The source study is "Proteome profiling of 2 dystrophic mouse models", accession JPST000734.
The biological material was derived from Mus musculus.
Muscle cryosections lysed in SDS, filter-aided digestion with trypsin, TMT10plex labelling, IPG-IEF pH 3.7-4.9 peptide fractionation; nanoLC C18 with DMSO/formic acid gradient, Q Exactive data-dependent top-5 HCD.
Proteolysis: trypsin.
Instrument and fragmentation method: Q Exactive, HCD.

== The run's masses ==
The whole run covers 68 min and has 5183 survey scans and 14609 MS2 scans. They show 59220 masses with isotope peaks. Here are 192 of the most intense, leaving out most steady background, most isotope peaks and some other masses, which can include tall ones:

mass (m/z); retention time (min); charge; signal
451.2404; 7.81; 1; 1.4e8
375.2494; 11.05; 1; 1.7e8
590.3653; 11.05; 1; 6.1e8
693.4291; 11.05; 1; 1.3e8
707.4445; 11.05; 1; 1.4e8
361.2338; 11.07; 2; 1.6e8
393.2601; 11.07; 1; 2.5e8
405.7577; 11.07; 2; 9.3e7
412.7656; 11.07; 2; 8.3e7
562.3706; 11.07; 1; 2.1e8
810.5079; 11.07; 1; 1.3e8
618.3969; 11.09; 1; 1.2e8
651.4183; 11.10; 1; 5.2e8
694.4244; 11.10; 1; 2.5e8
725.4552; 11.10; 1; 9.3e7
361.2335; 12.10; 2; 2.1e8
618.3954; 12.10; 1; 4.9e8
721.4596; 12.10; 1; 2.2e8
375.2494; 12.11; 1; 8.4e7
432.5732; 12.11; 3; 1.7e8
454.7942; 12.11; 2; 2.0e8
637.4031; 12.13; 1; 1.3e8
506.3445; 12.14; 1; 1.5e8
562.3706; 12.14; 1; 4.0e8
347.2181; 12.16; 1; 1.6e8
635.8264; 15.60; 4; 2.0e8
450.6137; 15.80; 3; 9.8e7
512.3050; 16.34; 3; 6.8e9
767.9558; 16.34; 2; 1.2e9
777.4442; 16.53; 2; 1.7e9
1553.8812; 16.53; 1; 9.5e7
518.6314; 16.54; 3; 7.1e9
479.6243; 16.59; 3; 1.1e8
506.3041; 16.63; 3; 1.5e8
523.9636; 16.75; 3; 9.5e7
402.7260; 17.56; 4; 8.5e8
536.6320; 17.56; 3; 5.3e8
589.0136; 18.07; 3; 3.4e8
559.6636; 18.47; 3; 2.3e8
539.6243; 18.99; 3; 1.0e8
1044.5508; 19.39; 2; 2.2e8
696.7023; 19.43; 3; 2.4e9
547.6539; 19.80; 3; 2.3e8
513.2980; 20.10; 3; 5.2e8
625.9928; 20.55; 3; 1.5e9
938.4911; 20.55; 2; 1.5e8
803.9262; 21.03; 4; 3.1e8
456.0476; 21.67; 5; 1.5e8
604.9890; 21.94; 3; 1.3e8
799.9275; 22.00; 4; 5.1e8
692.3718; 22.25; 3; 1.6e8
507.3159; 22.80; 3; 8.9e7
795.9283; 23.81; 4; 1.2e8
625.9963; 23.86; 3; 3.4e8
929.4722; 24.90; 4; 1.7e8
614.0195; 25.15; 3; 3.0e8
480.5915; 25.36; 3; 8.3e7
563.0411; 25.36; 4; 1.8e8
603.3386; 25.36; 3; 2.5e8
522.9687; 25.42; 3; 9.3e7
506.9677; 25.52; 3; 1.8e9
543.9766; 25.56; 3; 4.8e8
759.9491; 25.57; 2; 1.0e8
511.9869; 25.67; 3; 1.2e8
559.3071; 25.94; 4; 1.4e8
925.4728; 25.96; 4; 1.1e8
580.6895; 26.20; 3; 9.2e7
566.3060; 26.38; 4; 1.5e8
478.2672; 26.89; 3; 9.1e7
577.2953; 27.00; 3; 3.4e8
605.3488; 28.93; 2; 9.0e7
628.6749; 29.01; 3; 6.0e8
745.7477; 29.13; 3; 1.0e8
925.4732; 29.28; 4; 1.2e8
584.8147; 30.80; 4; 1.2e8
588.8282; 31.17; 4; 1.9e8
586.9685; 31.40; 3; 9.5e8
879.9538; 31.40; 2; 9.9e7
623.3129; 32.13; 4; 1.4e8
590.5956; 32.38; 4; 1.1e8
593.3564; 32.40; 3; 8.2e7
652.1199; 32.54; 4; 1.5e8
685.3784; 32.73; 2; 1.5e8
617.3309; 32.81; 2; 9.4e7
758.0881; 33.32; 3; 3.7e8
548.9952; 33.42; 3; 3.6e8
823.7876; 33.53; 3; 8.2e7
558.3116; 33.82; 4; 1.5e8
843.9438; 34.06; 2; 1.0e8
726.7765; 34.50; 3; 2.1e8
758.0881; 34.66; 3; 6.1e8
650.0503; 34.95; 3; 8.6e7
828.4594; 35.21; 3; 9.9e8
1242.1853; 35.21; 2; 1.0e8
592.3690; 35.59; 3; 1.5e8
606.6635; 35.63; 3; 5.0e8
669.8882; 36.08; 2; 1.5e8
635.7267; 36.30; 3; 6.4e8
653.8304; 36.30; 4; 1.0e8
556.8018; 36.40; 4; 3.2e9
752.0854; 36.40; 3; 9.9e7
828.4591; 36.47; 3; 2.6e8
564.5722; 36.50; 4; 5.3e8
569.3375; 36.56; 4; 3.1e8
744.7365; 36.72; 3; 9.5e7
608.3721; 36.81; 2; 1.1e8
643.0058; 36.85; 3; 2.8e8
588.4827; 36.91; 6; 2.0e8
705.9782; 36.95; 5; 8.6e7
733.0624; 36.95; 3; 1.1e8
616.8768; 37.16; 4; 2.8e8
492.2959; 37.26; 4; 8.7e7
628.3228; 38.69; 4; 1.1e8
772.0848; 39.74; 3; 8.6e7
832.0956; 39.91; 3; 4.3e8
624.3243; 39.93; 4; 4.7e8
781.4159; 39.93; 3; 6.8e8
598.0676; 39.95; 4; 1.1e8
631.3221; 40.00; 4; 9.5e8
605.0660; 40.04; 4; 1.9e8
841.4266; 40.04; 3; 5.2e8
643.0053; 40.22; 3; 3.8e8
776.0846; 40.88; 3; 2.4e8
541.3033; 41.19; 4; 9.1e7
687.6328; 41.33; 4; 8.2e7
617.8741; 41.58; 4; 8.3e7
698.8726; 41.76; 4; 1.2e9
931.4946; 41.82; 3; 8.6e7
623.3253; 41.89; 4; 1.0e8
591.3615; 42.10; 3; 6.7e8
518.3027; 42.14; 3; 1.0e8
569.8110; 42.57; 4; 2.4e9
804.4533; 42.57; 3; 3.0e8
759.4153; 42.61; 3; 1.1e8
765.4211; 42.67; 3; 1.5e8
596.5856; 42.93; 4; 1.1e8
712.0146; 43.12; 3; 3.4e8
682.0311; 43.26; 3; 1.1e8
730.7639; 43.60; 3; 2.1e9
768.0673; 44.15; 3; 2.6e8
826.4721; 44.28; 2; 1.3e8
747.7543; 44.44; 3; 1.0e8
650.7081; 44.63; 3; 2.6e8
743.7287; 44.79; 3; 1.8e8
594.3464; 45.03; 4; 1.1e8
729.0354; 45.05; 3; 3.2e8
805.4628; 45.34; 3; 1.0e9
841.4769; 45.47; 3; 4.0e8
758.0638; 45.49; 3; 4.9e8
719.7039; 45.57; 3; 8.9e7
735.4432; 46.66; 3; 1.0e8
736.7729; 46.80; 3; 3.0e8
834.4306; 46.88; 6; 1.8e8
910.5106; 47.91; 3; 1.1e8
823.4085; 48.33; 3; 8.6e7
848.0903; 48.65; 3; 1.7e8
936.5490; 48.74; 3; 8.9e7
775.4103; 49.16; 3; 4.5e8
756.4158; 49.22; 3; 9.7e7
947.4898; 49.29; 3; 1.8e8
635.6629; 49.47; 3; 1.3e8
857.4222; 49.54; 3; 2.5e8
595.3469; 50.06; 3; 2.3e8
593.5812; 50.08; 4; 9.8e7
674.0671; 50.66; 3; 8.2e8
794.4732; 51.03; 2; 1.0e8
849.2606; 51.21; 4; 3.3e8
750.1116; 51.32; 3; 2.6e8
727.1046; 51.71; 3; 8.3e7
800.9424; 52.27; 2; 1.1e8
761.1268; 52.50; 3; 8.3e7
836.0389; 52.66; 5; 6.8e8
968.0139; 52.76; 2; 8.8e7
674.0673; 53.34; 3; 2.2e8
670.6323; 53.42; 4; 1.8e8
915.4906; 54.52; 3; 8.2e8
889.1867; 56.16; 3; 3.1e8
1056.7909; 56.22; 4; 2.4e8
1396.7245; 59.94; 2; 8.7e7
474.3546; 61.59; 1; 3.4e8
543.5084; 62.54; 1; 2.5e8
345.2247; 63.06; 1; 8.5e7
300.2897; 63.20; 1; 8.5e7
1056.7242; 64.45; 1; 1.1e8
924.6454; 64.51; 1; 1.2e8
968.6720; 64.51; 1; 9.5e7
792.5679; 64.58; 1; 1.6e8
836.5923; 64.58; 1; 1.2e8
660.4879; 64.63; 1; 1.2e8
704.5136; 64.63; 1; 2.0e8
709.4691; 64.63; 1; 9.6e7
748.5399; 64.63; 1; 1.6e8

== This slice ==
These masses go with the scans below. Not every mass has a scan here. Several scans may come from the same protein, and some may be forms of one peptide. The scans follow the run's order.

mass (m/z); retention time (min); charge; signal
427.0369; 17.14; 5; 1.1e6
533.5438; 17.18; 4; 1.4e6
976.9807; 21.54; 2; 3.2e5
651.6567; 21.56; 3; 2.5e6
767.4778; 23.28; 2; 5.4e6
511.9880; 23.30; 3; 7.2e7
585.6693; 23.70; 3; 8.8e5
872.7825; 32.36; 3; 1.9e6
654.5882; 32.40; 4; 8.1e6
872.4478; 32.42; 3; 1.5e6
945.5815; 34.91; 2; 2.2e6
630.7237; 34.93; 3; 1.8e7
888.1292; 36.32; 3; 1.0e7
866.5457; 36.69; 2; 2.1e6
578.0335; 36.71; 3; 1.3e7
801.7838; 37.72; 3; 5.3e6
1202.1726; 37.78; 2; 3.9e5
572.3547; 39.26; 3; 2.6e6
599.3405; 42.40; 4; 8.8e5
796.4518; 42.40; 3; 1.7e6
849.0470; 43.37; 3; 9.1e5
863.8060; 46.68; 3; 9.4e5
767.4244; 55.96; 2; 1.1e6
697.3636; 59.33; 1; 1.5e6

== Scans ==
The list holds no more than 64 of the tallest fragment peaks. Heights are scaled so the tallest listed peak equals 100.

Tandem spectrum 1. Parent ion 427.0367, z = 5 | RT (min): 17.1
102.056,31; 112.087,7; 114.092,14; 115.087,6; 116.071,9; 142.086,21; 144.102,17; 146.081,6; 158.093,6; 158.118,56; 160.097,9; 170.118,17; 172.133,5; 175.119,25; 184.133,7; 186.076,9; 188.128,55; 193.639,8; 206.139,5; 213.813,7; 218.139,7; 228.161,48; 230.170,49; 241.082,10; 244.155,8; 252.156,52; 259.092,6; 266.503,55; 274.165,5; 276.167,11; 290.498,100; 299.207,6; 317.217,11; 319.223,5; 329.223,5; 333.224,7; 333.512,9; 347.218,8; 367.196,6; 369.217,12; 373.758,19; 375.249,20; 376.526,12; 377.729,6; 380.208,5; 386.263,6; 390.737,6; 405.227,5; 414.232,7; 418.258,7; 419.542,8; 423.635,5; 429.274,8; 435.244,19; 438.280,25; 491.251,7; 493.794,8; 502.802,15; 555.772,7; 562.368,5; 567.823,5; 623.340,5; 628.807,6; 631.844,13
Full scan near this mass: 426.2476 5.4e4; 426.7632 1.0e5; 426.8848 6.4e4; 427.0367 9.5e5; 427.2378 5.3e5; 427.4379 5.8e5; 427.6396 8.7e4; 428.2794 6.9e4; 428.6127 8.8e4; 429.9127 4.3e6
Explained peaks:
m/z 290.50: b(5)(3+)
m/z 252.16: b(4)(3+)
m/z 230.17: whole tag
m/z 102.06: immonium E
m/z 438.28: y(5)(2+)
m/z 175.12: y(1)
m/z 435.24: b(5)(2+)
m/z 373.76: y(4)(2+)
m/z 502.80: y(6)(2+)
m/z 631.84: y(8)(2+)
m/z 376.53: b(7)(3+)
m/z 369.22: b(4)-NH3(2+)
m/z 317.22: y(3)(2+)
m/z 276.17: y(2)
m/z 241.08: EE-H2O internal
m/z 333.51: b(6)(3+)
m/z 419.54: b(8)(3+)
m/z 193.64: b(1)(2+)
m/z 493.79: y(6)-H2O(2+)
m/z 429.27: y(5)-H2O(2+)
m/z 491.25: b(6)-NH3(2+)
m/z 112.09: immonium R-NH3
m/z 555.77: b(7)-NH3(2+)
m/z 213.81: b(3)(3+)
m/z 628.81: b(8)(2+)
m/z 377.73: b(4)(2+)
m/z 158.09: y(1)-NH3
m/z 259.09: EE internal
m/z 423.64: precursor-NH3(5+)
Leading candidate: [+229.1629]-RPRDDEEEELK[+229.1629]TR
Conf.: very high

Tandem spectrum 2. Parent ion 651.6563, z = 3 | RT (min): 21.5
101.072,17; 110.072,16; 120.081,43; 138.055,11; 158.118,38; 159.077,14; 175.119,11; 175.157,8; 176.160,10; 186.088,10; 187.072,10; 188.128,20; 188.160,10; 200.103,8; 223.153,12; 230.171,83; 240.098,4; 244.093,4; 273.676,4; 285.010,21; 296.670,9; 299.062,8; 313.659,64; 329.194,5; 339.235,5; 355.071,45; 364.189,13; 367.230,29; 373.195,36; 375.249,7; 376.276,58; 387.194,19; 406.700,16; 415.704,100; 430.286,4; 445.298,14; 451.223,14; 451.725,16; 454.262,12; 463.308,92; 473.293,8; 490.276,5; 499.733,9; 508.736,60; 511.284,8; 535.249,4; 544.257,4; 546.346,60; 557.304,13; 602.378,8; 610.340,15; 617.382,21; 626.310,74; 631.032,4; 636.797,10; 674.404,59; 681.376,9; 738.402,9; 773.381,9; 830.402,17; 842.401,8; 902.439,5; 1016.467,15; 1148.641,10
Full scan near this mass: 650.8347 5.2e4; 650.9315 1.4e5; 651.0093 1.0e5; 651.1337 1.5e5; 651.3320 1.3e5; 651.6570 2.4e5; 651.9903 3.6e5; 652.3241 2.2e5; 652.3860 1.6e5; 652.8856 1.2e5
Explained peaks:
m/z 415.70: b(6)(2+)
m/z 463.31: y(2)
m/z 230.17: whole tag
m/z 626.31: b(4)
m/z 313.66: b(4)(2+)
m/z 508.74: b(8)(2+)
m/z 546.35: y(3)-CH4SO
m/z 674.40: y(5)-CH4SO
m/z 376.28: y(1)
m/z 120.08: immonium F
m/z 367.23: b(1)
m/z 617.38: y(4)-CH4SO
m/z 387.19: b(5)(2+)
m/z 101.07: immonium Q
m/z 830.40: b(6)
m/z 406.70: b(6)-H2O(2+)
m/z 451.73: b(7)(2+) 13C
m/z 110.07: immonium H
m/z 1016.47: b(8)
m/z 610.34: y(3)
m/z 159.08: AD-CO internal
m/z 451.22: b(7)(2+)
m/z 445.30: y(2)-H2O
m/z 223.15: y(2)-H2O(2+)
m/z 454.26: b(2)
m/z 187.07: AD internal
m/z 186.09: QG internal
m/z 636.80: b(11)(2+)
m/z 499.73: b(8)-H2O(2+)
m/z 738.40: y(5)
m/z 773.38: b(5)
m/z 296.67: y(3)-H2O(2+)
m/z 681.38: y(4)
m/z 200.10: AQ internal
m/z 511.28: b(3)
m/z 339.24: a(1)
m/z 535.25: b(9)-H2O(2+)
m/z 244.09: GAD internal
m/z 544.26: b(9)(2+)
Leading candidate: [+229.1629]-HSGDFGADAQGAM[+15.9949]SK[+229.1629]
Conf.: very high

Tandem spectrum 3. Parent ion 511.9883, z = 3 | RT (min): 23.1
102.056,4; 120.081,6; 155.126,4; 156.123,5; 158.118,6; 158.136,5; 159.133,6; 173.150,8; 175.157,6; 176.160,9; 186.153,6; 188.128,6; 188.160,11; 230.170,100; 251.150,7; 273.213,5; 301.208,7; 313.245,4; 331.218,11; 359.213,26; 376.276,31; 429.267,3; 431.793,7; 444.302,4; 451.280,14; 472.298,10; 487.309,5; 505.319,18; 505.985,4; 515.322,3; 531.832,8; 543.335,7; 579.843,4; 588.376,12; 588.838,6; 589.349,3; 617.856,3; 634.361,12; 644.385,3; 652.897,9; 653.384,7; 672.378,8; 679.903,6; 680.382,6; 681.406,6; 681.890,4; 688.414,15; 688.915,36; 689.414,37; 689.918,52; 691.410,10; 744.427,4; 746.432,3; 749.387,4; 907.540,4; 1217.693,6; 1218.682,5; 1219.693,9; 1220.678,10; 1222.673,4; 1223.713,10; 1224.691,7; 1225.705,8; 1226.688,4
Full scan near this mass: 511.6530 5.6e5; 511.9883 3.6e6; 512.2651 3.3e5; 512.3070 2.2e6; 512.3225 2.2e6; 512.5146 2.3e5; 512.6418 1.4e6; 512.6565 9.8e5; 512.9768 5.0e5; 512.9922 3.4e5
Explained peaks:
m/z 230.17: whole tag
m/z 376.28: y(1)
m/z 359.21: b(1)
m/z 505.32: y(2)
m/z 588.38: y(6)(2+)
m/z 331.22: a(1)
m/z 472.30: b(2)
m/z 672.38: b(4)
m/z 531.83: y(5)(2+)
m/z 543.34: b(3)
m/z 431.79: y(3)(2+)
m/z 487.31: y(2)-H2O
m/z 102.06: immonium E
m/z 579.84: b(6)(2+)
m/z 444.30: a(2)
m/z 505.99: precursor-H2O(3+)
m/z 515.32: b(5)(2+)
m/z 644.39: a(4)
Leading candidate: [+229.1629]-ELAEK[+229.1629]EK[+229.1629]
Conf.: low
Other contenders: [+229.1629]-EIAEK[+229.1629]EK[+229.1629] - low

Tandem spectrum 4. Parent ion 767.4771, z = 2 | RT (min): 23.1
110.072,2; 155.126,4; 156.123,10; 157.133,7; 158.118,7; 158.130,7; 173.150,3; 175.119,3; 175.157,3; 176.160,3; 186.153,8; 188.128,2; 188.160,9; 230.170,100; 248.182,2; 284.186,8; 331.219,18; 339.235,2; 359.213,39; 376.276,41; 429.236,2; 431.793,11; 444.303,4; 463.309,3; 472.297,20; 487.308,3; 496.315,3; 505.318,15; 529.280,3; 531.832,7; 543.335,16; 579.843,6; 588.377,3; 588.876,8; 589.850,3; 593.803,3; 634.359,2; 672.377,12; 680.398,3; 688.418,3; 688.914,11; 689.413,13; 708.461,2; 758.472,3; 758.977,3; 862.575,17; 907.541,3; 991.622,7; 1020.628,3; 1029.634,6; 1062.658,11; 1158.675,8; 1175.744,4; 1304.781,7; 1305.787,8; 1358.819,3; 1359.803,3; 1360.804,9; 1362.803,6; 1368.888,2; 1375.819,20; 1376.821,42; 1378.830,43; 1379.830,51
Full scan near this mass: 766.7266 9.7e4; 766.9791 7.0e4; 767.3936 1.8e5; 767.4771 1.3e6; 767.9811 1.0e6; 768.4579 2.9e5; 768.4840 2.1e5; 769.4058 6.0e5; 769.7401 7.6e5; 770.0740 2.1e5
Explained peaks:
m/z 230.17: whole tag
m/z 376.28: y(1)
m/z 359.21: b(1)
m/z 472.30: b(2)
m/z 331.22: a(1)
m/z 862.58: y(3)
m/z 543.34: b(3)
m/z 505.32: y(2)
m/z 672.38: b(4)
m/z 1062.66: y(5)
m/z 1158.68: b(6)
m/z 991.62: y(4)
m/z 531.83: y(5)(2+)
m/z 579.84: b(6)(2+)
m/z 1029.63: b(5)
m/z 1175.74: y(6)
m/z 444.30: a(2)
m/z 496.32: y(4)(2+)
m/z 588.38: y(6)(2+)
m/z 758.98: precursor-H2O(2+) 13C
m/z 487.31: y(2)-H2O
m/z 758.47: precursor-H2O(2+)
Leading candidate: [+229.1629]-ELAEK[+229.1629]EK[+229.1629]
Conf.: low
Other contenders: [+229.1629]-EIAEK[+229.1629]EK[+229.1629] - low

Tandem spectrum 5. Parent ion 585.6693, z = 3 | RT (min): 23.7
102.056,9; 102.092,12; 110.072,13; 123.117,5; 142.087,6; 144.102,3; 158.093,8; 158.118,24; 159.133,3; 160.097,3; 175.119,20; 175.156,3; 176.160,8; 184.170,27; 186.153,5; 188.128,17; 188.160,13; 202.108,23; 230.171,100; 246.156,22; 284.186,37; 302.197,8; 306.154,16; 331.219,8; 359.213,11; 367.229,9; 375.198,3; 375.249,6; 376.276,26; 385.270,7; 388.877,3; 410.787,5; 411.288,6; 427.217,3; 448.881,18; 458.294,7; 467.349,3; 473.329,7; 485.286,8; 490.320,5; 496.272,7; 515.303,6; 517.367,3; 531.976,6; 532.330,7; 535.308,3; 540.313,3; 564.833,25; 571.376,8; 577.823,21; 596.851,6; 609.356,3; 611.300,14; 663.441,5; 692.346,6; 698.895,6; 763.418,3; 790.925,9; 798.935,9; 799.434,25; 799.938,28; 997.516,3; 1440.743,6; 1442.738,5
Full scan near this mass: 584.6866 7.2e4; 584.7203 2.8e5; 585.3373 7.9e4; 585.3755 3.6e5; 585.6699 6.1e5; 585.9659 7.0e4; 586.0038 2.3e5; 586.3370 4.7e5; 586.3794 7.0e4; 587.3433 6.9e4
Explained peaks:
m/z 230.17: whole tag
m/z 376.28: y(1)
m/z 359.21: b(1)
m/z 102.06: immonium E
m/z 331.22: a(1)
m/z 532.33: y(5)(2+)
m/z 698.90: y(8)(2+)
m/z 692.35: b(4)
m/z 596.85: y(6)(2+)
m/z 410.79: y(3)(2+)
m/z 535.31: a(3)
Leading candidate: [+229.1629]-EGFENESK[+229.1629]K[+229.1629]
Conf.: high

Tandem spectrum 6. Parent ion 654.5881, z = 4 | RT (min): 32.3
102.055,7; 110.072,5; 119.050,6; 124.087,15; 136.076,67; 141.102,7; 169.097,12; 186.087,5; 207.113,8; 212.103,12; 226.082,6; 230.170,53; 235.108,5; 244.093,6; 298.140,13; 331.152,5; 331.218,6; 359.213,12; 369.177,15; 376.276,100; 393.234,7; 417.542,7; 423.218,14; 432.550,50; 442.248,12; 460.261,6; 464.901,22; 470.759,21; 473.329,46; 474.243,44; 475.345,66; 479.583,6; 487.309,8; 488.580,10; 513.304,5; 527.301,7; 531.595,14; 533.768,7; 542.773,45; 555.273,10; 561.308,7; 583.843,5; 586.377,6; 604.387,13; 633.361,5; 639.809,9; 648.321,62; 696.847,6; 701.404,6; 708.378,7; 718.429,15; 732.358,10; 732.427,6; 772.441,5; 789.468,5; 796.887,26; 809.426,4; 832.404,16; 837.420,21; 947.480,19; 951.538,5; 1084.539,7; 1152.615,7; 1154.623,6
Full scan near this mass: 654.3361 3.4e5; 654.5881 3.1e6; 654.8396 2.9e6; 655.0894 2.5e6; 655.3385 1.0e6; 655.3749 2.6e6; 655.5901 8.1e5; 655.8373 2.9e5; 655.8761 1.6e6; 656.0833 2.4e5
Explained peaks:
m/z 376.28: y(1)
m/z 136.08: immonium Y
m/z 475.35: y(2)
m/z 648.32: b(9)(2+)
m/z 230.17: whole tag
m/z 432.55: b(9)(3+)
m/z 542.77: b(7)(2+)
m/z 474.24: b(6)(2+)
m/z 796.89: b(12)(2+)
m/z 464.90: b(10)(3+)
m/z 947.48: b(6)
m/z 832.40: b(13)(2+)
m/z 369.18: PAEA internal
m/z 718.43: y(4)
m/z 531.60: b(12)(3+)
m/z 604.39: y(3)
m/z 298.14: PAE internal
m/z 212.10: PN internal
m/z 169.10: PA internal
m/z 555.27: b(13)(3+)
m/z 488.58: b(11)(3+)
m/z 639.81: b(9)-NH3(2+)
m/z 207.11: AY-CO internal
m/z 1084.54: b(7)
m/z 141.10: PA-CO internal
m/z 1152.62: y(8)
m/z 102.06: immonium E
m/z 533.77: b(7)-H2O(2+)
m/z 226.08: NE-H2O internal
m/z 696.85: b(10)(2+)
m/z 586.38: y(3)-H2O
m/z 701.40: y(4)-NH3
m/z 244.09: NE internal
m/z 110.07: immonium H
m/z 789.47: y(5)
m/z 235.11: AY internal
m/z 186.09: AN internal
m/z 772.44: y(5)-NH3
Leading candidate: [+229.1629]-GPYREDHPNPAEAYANEVK[+229.1629]
Conf.: very high

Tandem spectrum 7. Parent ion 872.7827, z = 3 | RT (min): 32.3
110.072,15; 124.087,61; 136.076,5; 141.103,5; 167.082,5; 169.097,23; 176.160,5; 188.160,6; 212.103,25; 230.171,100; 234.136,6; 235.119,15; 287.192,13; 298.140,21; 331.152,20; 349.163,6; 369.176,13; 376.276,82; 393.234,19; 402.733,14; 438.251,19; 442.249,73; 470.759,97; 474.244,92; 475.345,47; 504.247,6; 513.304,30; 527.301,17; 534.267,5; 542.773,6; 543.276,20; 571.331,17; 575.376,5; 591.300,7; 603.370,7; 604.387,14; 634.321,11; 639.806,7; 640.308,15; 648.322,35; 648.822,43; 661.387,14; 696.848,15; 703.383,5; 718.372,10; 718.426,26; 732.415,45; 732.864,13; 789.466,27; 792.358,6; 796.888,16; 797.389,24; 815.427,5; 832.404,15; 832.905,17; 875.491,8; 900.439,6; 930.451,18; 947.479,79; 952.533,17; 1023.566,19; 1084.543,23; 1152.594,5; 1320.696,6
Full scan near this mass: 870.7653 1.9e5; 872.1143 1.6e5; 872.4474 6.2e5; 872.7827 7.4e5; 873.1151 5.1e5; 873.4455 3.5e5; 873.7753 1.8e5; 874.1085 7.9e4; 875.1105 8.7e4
Explained peaks:
m/z 230.17: whole tag
m/z 474.24: b(6)(2+)
m/z 376.28: y(1)
m/z 947.48: b(6)
m/z 475.35: y(2)
m/z 648.82: b(9)(2+) 13C
m/z 648.32: b(9)(2+)
m/z 789.47: y(5)
m/z 718.43: y(4)
m/z 212.10: PN internal
m/z 797.39: b(12)(2+) 13C
m/z 1084.54: b(7)
m/z 169.10: PA internal
m/z 298.14: PAE internal
m/z 543.28: b(7)(2+) 13C
m/z 1023.57: y(7)
m/z 930.45: b(6)-NH3
m/z 952.53: y(6)
m/z 832.91: b(13)(2+) 13C
m/z 796.89: b(12)(2+)
m/z 640.31: b(9)-NH3(2+) 13C
m/z 110.07: immonium H
m/z 235.12: HP internal
m/z 832.40: b(13)(2+)
m/z 696.85: b(10)(2+)
m/z 604.39: y(3)
m/z 369.18: PAEA internal
m/z 287.19: b(1)
m/z 591.30: b(8)(2+)
m/z 639.81: b(9)-NH3(2+)
m/z 542.77: b(7)(2+)
m/z 1320.70: y(10)
m/z 349.16: HPN internal
m/z 136.08: immonium Y
m/z 815.43: b(5)-NH3
m/z 141.10: PA-CO internal
Leading candidate: [+229.1629]-GPYREDHPNPAEAYANEVK[+229.1629] at M+1
Conf.: very high

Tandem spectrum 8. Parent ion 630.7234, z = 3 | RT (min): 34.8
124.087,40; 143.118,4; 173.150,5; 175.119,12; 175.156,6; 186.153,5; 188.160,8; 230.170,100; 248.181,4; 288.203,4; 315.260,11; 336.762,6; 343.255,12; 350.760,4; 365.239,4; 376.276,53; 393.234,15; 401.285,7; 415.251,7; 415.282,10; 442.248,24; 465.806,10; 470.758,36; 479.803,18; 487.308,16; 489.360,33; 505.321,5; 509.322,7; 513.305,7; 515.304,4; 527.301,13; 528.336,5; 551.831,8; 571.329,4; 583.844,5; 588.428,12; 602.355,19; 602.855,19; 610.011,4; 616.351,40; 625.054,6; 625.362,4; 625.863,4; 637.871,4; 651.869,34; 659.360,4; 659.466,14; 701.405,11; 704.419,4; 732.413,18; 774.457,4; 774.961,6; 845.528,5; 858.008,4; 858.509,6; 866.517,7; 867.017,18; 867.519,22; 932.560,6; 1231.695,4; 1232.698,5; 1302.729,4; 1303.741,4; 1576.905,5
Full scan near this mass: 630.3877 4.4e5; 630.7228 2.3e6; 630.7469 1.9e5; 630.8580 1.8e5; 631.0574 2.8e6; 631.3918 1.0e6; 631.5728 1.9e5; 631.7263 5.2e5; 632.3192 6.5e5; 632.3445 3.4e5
Explained peaks:
m/z 230.17: whole tag
m/z 376.28: y(1)
m/z 616.35: b(7)(2+)
m/z 651.87: b(8)(2+)
m/z 489.36: y(2)
m/z 479.80: b(4)(2+)
m/z 659.47: y(4)
m/z 588.43: y(3)
m/z 343.26: b(1)
m/z 701.41: b(9)(2+)
m/z 315.26: a(1)
m/z 415.28: b(3)(2+)
m/z 551.83: b(6)(2+)
m/z 774.96: y(10)(2+) 13C
m/z 932.56: y(7)
m/z 845.53: y(6)
m/z 1232.70: b(7) 13C
m/z 774.46: y(10)(2+)
m/z 1302.73: b(8)
m/z 1303.74: b(8) 13C
m/z 350.76: b(2)(2+)
m/z 1231.70: b(7)
Leading candidate: [+229.1629]-IK[+229.1629]EESGEAVLK[+229.1629]
Conf.: very high

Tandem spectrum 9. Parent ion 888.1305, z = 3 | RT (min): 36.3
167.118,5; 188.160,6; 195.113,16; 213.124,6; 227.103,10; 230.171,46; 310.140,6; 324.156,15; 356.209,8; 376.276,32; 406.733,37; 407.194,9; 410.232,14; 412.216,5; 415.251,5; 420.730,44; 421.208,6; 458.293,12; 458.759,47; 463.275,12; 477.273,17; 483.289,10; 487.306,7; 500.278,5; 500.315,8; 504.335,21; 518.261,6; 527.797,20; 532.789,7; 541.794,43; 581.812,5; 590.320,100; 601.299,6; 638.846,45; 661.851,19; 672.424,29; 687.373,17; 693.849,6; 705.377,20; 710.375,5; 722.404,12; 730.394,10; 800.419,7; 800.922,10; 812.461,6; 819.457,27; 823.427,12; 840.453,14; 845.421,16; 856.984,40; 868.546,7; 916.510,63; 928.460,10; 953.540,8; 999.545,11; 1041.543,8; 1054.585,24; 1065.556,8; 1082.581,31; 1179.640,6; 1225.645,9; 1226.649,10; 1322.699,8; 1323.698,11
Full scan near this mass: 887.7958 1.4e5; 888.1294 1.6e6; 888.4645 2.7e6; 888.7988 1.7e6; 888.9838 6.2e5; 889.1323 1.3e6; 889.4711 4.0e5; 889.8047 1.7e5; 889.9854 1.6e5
Explained peaks:
m/z 590.32: b(9)(2+)
m/z 916.51: y(5)
m/z 458.76: y(5)(2+)
m/z 230.17: whole tag
m/z 638.85: b(10)(2+)
m/z 420.73: b(6)(2+)
m/z 541.79: b(8)(2+)
m/z 376.28: y(1)
m/z 1082.58: b(8)
m/z 819.46: y(4)
m/z 1054.59: a(8)
m/z 504.34: y(2)
m/z 705.38: y(3)-NH3
m/z 661.85: y(9)-CH4SO(2+)
m/z 687.37: b(11)(2+)
m/z 477.27: b(7)(2+)
m/z 195.11: PP internal
m/z 324.16: EPP internal
m/z 840.45: b(6)
m/z 410.23: y(4)(2+)
m/z 722.40: y(3)
m/z 823.43: b(6)-NH3
m/z 1323.70: y(9)-CH4SO 13C
m/z 999.55: y(6)-CH4SO
m/z 1226.65: y(8)-CH4SO 13C
m/z 800.92: b(13)(2+) 13C
m/z 227.10: EP internal
m/z 483.29: b(3)-NH3
m/z 1225.65: y(8)-CH4SO
m/z 1065.56: b(8)-NH3
m/z 953.54: b(7)
m/z 500.32: b(3)
m/z 1322.70: y(9)-CH4SO
m/z 356.21: b(5)(2+)
m/z 487.31: y(2)-NH3
m/z 800.42: b(13)(2+)
m/z 532.79: b(8)-H2O(2+)
m/z 518.26: PPPPE internal
m/z 693.85: y(9)(2+)
m/z 1179.64: b(9)
m/z 812.46: a(6)
m/z 421.21: EPPP internal
m/z 167.12: PP-CO internal
m/z 581.81: b(9)-NH3(2+)
m/z 412.22: b(6)-NH3(2+)
Leading candidate: [+229.1629]-GGRPNEIEPPPPEM[+15.9949]PPW[+31.9898]QK[+229.1629]
Conf.: high

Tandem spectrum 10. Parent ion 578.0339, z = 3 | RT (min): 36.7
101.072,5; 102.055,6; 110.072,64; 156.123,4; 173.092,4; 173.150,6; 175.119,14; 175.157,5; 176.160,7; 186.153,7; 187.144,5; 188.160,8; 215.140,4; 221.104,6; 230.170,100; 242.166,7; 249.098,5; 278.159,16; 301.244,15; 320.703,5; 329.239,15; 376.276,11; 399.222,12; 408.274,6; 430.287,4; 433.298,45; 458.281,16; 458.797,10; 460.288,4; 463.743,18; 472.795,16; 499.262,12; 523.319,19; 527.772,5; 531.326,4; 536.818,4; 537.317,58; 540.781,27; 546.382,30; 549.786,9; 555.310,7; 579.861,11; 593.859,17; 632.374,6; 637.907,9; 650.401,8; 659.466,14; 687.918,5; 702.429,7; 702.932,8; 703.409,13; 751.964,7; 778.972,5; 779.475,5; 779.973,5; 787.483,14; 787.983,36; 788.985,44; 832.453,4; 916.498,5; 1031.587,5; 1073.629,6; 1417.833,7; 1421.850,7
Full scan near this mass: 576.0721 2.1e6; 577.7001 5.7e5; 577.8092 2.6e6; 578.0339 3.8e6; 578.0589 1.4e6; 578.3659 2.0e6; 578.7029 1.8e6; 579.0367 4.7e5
Explained peaks:
m/z 230.17: whole tag
m/z 537.32: b(5)(2+)
m/z 433.30: y(2)
m/z 546.38: y(3)
m/z 593.86: b(6)(2+)
m/z 472.80: b(4)(2+)
m/z 458.28: b(2)
m/z 329.24: b(1)
m/z 301.24: a(1)
m/z 659.47: y(4)
m/z 376.28: y(1)
m/z 637.91: y(7)(2+)
m/z 650.40: b(7)(2+)
m/z 702.93: y(8)(2+) 13C
m/z 702.43: y(8)(2+)
m/z 408.27: b(3)(2+)
m/z 1073.63: b(5)
m/z 102.06: immonium E
m/z 430.29: a(2)
Leading candidate: [+229.1629]-VEK[+229.1629]EEIIGK[+229.1629]
Conf.: very high

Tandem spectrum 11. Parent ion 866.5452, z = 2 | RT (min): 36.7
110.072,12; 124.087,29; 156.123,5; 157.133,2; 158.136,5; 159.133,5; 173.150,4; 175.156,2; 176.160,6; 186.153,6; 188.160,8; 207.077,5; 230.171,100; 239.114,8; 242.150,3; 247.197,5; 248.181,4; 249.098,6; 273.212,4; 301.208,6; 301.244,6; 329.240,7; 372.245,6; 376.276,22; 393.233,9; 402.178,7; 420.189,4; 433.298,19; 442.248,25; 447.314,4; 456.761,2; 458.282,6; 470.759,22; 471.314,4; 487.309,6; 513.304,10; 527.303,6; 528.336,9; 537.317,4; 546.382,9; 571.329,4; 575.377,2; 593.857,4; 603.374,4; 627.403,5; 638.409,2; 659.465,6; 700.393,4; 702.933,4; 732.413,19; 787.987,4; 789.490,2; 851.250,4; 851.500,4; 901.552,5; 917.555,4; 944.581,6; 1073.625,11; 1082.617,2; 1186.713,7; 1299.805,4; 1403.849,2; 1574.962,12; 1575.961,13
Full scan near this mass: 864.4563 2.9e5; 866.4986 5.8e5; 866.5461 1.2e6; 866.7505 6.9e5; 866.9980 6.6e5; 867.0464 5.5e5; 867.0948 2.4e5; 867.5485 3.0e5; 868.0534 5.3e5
The same neutral mass as scan 10, in a different charge state and at about the same time. Recurring here: scan 10's b(2), b(5), b(5)(2+), b(6)(2+), y(1), y(2), y(3) and y(4).
Explained peaks:
m/z 230.17: whole tag
m/z 376.28: y(1)
m/z 433.30: y(2)
m/z 1073.63: b(5)
m/z 546.38: y(3)
m/z 329.24: b(1)
m/z 1186.71: b(6)
m/z 458.28: b(2)
m/z 301.24: a(1)
m/z 659.47: y(4)
m/z 944.58: b(4)
m/z 917.56: y(6)
m/z 537.32: b(5)(2+)
m/z 593.86: b(6)(2+)
m/z 1299.81: b(7)
m/z 1403.85: y(8)
Leading candidate: [+229.1629]-VEK[+229.1629]EEIIGK[+229.1629]
Conf.: very high

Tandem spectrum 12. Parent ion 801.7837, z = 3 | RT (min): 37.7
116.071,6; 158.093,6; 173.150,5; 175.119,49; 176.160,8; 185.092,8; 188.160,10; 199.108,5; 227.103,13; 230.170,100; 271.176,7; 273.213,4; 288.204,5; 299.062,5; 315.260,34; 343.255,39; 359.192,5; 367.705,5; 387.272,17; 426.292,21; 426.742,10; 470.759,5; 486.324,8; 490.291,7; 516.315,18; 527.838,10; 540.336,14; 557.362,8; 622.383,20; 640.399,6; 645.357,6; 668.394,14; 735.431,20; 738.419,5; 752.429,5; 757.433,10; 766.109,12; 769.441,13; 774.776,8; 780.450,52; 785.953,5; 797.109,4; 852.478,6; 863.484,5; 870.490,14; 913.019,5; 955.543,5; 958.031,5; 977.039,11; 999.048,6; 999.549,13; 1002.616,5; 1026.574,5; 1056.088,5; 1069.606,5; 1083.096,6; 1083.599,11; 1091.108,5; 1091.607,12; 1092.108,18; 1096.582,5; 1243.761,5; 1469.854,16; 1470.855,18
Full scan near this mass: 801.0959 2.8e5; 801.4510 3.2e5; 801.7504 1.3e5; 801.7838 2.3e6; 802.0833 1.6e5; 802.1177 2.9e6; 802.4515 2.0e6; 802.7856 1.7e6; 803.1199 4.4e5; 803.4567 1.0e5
Explained peaks:
m/z 230.17: whole tag
m/z 780.45: precursor-CH4SO(3+)
m/z 175.12: y(1)
m/z 343.26: b(1)
m/z 315.26: a(1)
m/z 426.29: b(2)-CH4SO
m/z 735.43: y(10)(2+)
m/z 622.38: y(8)(2+)
m/z 516.32: y(4)
m/z 1470.86: y(10) 13C
m/z 387.27: y(3)
m/z 1469.85: y(10)
m/z 668.39: b(4)-CH4SO
m/z 540.34: b(3)-CH4SO
m/z 870.49: b(6)-CH4SO
m/z 769.44: b(5)-CH4SO
m/z 490.29: b(2)
m/z 271.18: y(2)-NH3
m/z 645.36: y(5)
m/z 158.09: y(1)-NH3
m/z 785.95: y(11)(2+)
m/z 1243.76: y(8)
m/z 288.20: y(2)
m/z 1096.58: b(8)-CH4SO
m/z 1002.62: y(6)
Leading candidate: [+229.1629]-LM[+15.9949]NQTTPEIQK[+229.1629]EEVIR
Conf.: very high

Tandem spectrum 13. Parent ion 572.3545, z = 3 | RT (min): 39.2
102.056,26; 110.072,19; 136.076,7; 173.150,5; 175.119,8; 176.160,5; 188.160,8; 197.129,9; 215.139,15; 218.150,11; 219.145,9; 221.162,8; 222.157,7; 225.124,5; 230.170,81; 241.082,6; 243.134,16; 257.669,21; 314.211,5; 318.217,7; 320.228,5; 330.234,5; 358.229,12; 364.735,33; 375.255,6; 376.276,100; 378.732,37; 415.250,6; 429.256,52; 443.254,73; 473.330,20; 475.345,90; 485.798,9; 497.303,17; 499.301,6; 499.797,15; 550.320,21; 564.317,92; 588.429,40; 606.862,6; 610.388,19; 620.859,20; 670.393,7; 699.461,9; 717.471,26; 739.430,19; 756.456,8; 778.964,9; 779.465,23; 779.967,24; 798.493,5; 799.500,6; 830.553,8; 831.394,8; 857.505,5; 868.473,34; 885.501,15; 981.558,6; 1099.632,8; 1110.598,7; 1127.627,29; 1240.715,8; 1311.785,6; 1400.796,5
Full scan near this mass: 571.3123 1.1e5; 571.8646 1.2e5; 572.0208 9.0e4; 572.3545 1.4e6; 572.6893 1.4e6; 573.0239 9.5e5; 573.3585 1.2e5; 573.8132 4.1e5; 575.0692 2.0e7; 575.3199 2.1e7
Explained peaks:
m/z 376.28: y(1)
m/z 564.32: b(7)(2+)
m/z 475.35: y(2)
m/z 230.17: whole tag
m/z 443.25: b(5)(2+)
m/z 588.43: y(3)
m/z 378.73: b(4)(2+)
m/z 868.47: b(5)-NH3
m/z 1127.63: b(7)
m/z 717.47: y(4)
m/z 102.06: immonium E
m/z 257.67: b(2)(2+)
m/z 620.86: b(8)(2+)
m/z 610.39: b(3)-NH3
m/z 739.43: b(4)-NH3
m/z 497.30: b(2)-NH3
m/z 243.13: LE internal
m/z 885.50: b(5)
m/z 499.80: b(6)(2+)
m/z 215.14: LE-CO internal
m/z 358.23: b(1)
m/z 699.46: y(4)-H2O
m/z 1099.63: a(7)
m/z 1240.72: b(8)
m/z 830.55: y(5)
m/z 756.46: b(4)
m/z 1110.60: b(7)-NH3
m/z 670.39: b(9)(2+)
m/z 981.56: b(6)-NH3
m/z 314.21: b(3)(2+)
m/z 225.12: LE-H2O internal
m/z 857.51: a(5)
m/z 330.23: a(1)
Leading candidate: [+229.1629]-QRLEEIEIVK[+229.1629]
Conf.: very high

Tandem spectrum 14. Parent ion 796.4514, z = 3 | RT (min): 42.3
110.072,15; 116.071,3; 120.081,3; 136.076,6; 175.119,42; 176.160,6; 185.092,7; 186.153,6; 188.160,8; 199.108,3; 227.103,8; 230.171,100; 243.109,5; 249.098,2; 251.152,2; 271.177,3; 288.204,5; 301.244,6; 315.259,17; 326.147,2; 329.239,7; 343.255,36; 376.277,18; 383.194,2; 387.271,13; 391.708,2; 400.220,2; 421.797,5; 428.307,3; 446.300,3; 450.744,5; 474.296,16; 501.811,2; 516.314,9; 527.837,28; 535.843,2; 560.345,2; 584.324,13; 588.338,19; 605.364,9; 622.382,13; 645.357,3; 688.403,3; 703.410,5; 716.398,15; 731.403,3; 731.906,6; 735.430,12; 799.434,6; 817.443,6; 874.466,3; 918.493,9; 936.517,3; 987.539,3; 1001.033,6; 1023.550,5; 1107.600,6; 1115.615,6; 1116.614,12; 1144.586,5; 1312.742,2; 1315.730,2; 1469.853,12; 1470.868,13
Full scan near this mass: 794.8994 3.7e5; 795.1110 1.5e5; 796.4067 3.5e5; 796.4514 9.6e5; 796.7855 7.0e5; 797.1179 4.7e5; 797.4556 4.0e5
Compared with scan 12, the neutral mass is about 16.00 Da lighter. Recurring here: scan 12's y(1), y(2), y(3), y(4), y(5), y(8)(2+), y(10) and y(10)(2+). Moved by the same mass: that scan's b(2) to 474.30.
Explained peaks:
m/z 230.17: whole tag
m/z 175.12: y(1)
m/z 343.26: b(1)
m/z 588.34: b(3)
m/z 315.26: a(1)
m/z 474.30: b(2)
m/z 716.40: b(4)
m/z 1470.87: y(10) 13C
m/z 387.27: y(3)
m/z 622.38: y(8)(2+)
m/z 1469.85: y(10)
m/z 735.43: y(10)(2+)
m/z 516.31: y(4)
m/z 918.49: b(6)
m/z 227.10: PE internal
m/z 1001.03: b(13)(2+)
m/z 799.43: b(5)-H2O
m/z 817.44: b(5)
m/z 243.11: NQ internal
m/z 1144.59: b(8)
m/z 288.20: y(2)
m/z 199.11: TP internal
m/z 271.18: y(2)-NH3
m/z 688.40: a(4)
m/z 645.36: y(5)
m/z 446.30: a(2)
m/z 936.52: b(12)(2+)
m/z 501.81: y(6)(2+)
m/z 560.35: a(3)
Leading candidate: [+229.1629]-LMNQTTPEIQK[+229.1629]EEVIR
Conf.: very high

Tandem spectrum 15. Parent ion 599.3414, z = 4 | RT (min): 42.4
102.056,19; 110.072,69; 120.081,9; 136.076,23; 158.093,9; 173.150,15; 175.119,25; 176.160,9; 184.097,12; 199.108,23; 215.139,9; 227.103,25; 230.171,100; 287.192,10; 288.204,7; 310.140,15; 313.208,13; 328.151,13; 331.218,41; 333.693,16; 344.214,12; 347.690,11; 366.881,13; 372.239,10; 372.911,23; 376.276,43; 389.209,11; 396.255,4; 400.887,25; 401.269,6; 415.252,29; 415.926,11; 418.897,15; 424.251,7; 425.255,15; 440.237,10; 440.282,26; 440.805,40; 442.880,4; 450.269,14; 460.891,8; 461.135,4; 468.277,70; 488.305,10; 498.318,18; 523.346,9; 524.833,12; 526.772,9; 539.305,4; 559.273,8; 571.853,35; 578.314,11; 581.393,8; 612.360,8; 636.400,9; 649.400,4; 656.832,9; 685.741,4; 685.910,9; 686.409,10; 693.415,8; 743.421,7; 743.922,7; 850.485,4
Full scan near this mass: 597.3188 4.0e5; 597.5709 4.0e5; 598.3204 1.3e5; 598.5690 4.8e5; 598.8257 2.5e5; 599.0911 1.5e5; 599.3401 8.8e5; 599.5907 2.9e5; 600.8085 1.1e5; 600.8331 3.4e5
Explained peaks:
m/z 230.17: whole tag
m/z 468.28: b(2)
m/z 110.07: immonium H
m/z 376.28: y(1)
m/z 331.22: b(1)
m/z 440.81: y(3)(2+)
m/z 571.85: y(5)(2+)
m/z 440.28: a(2)
m/z 102.06: immonium E
m/z 498.32: y(4)(2+)
m/z 310.14: PET-H2O internal
m/z 450.27: b(2)-H2O
m/z 328.15: PET internal
m/z 389.21: b(5)-H2O(2+)
m/z 347.69: b(4)(2+)
m/z 686.41: y(6)(2+) 13C
m/z 685.91: y(6)(2+)
m/z 523.35: y(2)
m/z 120.08: immonium F
m/z 743.92: y(7)(2+) 13C
m/z 743.42: y(7)(2+)
m/z 850.49: y(9)(2+)
Leading candidate: [+229.1629]-THPETLDK[+100.0160]FDK[+229.1629]FK[+229.1629] at M+1
Conf.: high

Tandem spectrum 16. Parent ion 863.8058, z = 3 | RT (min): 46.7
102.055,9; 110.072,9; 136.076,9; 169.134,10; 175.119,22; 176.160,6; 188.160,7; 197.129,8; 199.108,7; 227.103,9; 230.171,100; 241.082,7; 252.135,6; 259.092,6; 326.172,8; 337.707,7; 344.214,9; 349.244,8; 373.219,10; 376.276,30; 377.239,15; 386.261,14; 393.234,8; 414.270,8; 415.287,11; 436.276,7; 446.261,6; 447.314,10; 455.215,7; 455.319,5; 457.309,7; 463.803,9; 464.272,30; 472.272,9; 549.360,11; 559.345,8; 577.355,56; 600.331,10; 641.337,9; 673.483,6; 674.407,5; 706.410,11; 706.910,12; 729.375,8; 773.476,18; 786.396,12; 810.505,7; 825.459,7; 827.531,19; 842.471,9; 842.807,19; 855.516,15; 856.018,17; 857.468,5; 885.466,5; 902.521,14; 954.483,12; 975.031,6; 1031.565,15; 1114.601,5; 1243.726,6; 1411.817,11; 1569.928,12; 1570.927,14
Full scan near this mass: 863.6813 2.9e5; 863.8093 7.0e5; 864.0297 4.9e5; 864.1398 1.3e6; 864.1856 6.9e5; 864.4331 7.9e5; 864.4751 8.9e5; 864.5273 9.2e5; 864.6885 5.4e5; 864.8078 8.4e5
Explained peaks:
m/z 230.17: whole tag
m/z 577.36: b(3)
m/z 464.27: b(2)
m/z 175.12: y(1)
m/z 827.53: y(5)
m/z 842.81: precursor-CH4SO(3+) 13C
m/z 773.48: b(5)
m/z 377.24: b(1)
m/z 1031.57: b(7)
m/z 902.52: b(6)
m/z 706.91: y(11)(2+) 13C
m/z 1411.82: y(11)
m/z 706.41: y(11)(2+)
m/z 549.36: a(3)
m/z 373.22: y(3)
m/z 102.06: immonium E
m/z 842.47: precursor-CH4SO(3+)
m/z 463.80: y(6)(2+)
m/z 414.27: y(5)(2+)
m/z 559.35: b(3)-H2O
m/z 326.17: PVE internal
m/z 349.24: a(1)
m/z 810.51: y(5)-NH3
m/z 436.28: a(2)
m/z 455.22: PVEE internal
m/z 446.26: b(2)-H2O
m/z 1243.73: y(9)
m/z 1114.60: b(8)-CH4SO
m/z 674.41: b(4)
Leading candidate: [+229.1629]-FSLPVEEM[+15.9949]PATSEVPK[+229.1629]PTR
Conf.: very high

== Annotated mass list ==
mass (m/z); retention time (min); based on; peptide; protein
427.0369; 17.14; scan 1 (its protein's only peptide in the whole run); [+229.1629]-RPRDDEEEELK[+229.1629]TR; Ctnnbl1 (rests on one peptide)
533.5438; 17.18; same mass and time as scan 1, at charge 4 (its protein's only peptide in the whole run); [+229.1629]-RPRDDEEEELK[+229.1629]TR; Ctnnbl1 (rests on one peptide)
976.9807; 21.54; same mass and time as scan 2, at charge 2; [+229.1629]-HSGDFGADAQGAM[+15.9949]SK[+229.1629]; Mb
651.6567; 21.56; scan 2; [+229.1629]-HSGDFGADAQGAM[+15.9949]SK[+229.1629]; Mb
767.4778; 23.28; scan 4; [+229.1629]-ELAEK[+229.1629]EK[+229.1629] (I or L uncertain); Msn (or a close relative)
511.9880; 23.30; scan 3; [+229.1629]-ELAEK[+229.1629]EK[+229.1629] (I or L uncertain); Msn (or a close relative)
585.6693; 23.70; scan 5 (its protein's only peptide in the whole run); [+229.1629]-EGFENESK[+229.1629]K[+229.1629]; Gbp2 (rests on one peptide)
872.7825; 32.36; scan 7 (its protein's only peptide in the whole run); [+229.1629]-GPYREDHPNPAEAYANEVK[+229.1629] at M+1; Phykpl (rests on one peptide)
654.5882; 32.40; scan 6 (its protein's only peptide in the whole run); [+229.1629]-GPYREDHPNPAEAYANEVK[+229.1629]; Phykpl (rests on one peptide)
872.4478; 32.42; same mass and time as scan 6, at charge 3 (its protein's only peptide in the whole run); [+229.1629]-GPYREDHPNPAEAYANEVK[+229.1629]; Phykpl (rests on one peptide)
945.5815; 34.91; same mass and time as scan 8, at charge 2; [+229.1629]-IK[+229.1629]EESGEAVLK[+229.1629]; Xirp2
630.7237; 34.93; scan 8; [+229.1629]-IK[+229.1629]EESGEAVLK[+229.1629]; Xirp2
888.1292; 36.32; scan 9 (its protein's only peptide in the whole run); [+229.1629]-GGRPNEIEPPPPEM[+15.9949]PPW[+31.9898]QK[+229.1629]; Fam98a (or a close relative) (rests on one peptide)
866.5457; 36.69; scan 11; [+229.1629]-VEK[+229.1629]EEIIGK[+229.1629]; Xirp2
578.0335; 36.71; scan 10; [+229.1629]-VEK[+229.1629]EEIIGK[+229.1629]; Xirp2
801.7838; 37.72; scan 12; [+229.1629]-LM[+15.9949]NQTTPEIQK[+229.1629]EEVIR; Xirp2
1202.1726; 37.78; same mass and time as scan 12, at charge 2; [+229.1629]-LM[+15.9949]NQTTPEIQK[+229.1629]EEVIR; Xirp2
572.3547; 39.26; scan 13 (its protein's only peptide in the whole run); [+229.1629]-QRLEEIEIVK[+229.1629]; Znfx1 (rests on one peptide)
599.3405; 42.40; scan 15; [+229.1629]-THPETLDK[+100.0160]FDK[+229.1629]FK[+229.1629] at M+1; Mb
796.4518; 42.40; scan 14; [+229.1629]-LMNQTTPEIQK[+229.1629]EEVIR; Xirp2
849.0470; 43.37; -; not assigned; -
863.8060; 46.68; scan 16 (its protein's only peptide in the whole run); [+229.1629]-FSLPVEEM[+15.9949]PATSEVPK[+229.1629]PTR; Syne2 (rests on one peptide)
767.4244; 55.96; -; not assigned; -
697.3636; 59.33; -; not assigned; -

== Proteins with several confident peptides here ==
- Scans 2 and 15: 2 peptides of Myoglobin (Mb, P04247). These scans cover residues 36-48 and 120-134 of its 154 residues.
- Scans 8, 10, 11, 12 and 14: 3 peptides of Xin actin-binding repeat-containing protein 2 (Xirp2, Q4U4S6). These scans cover residues 591-601, 1313-1321 and 1358-1373 of its 3784 residues.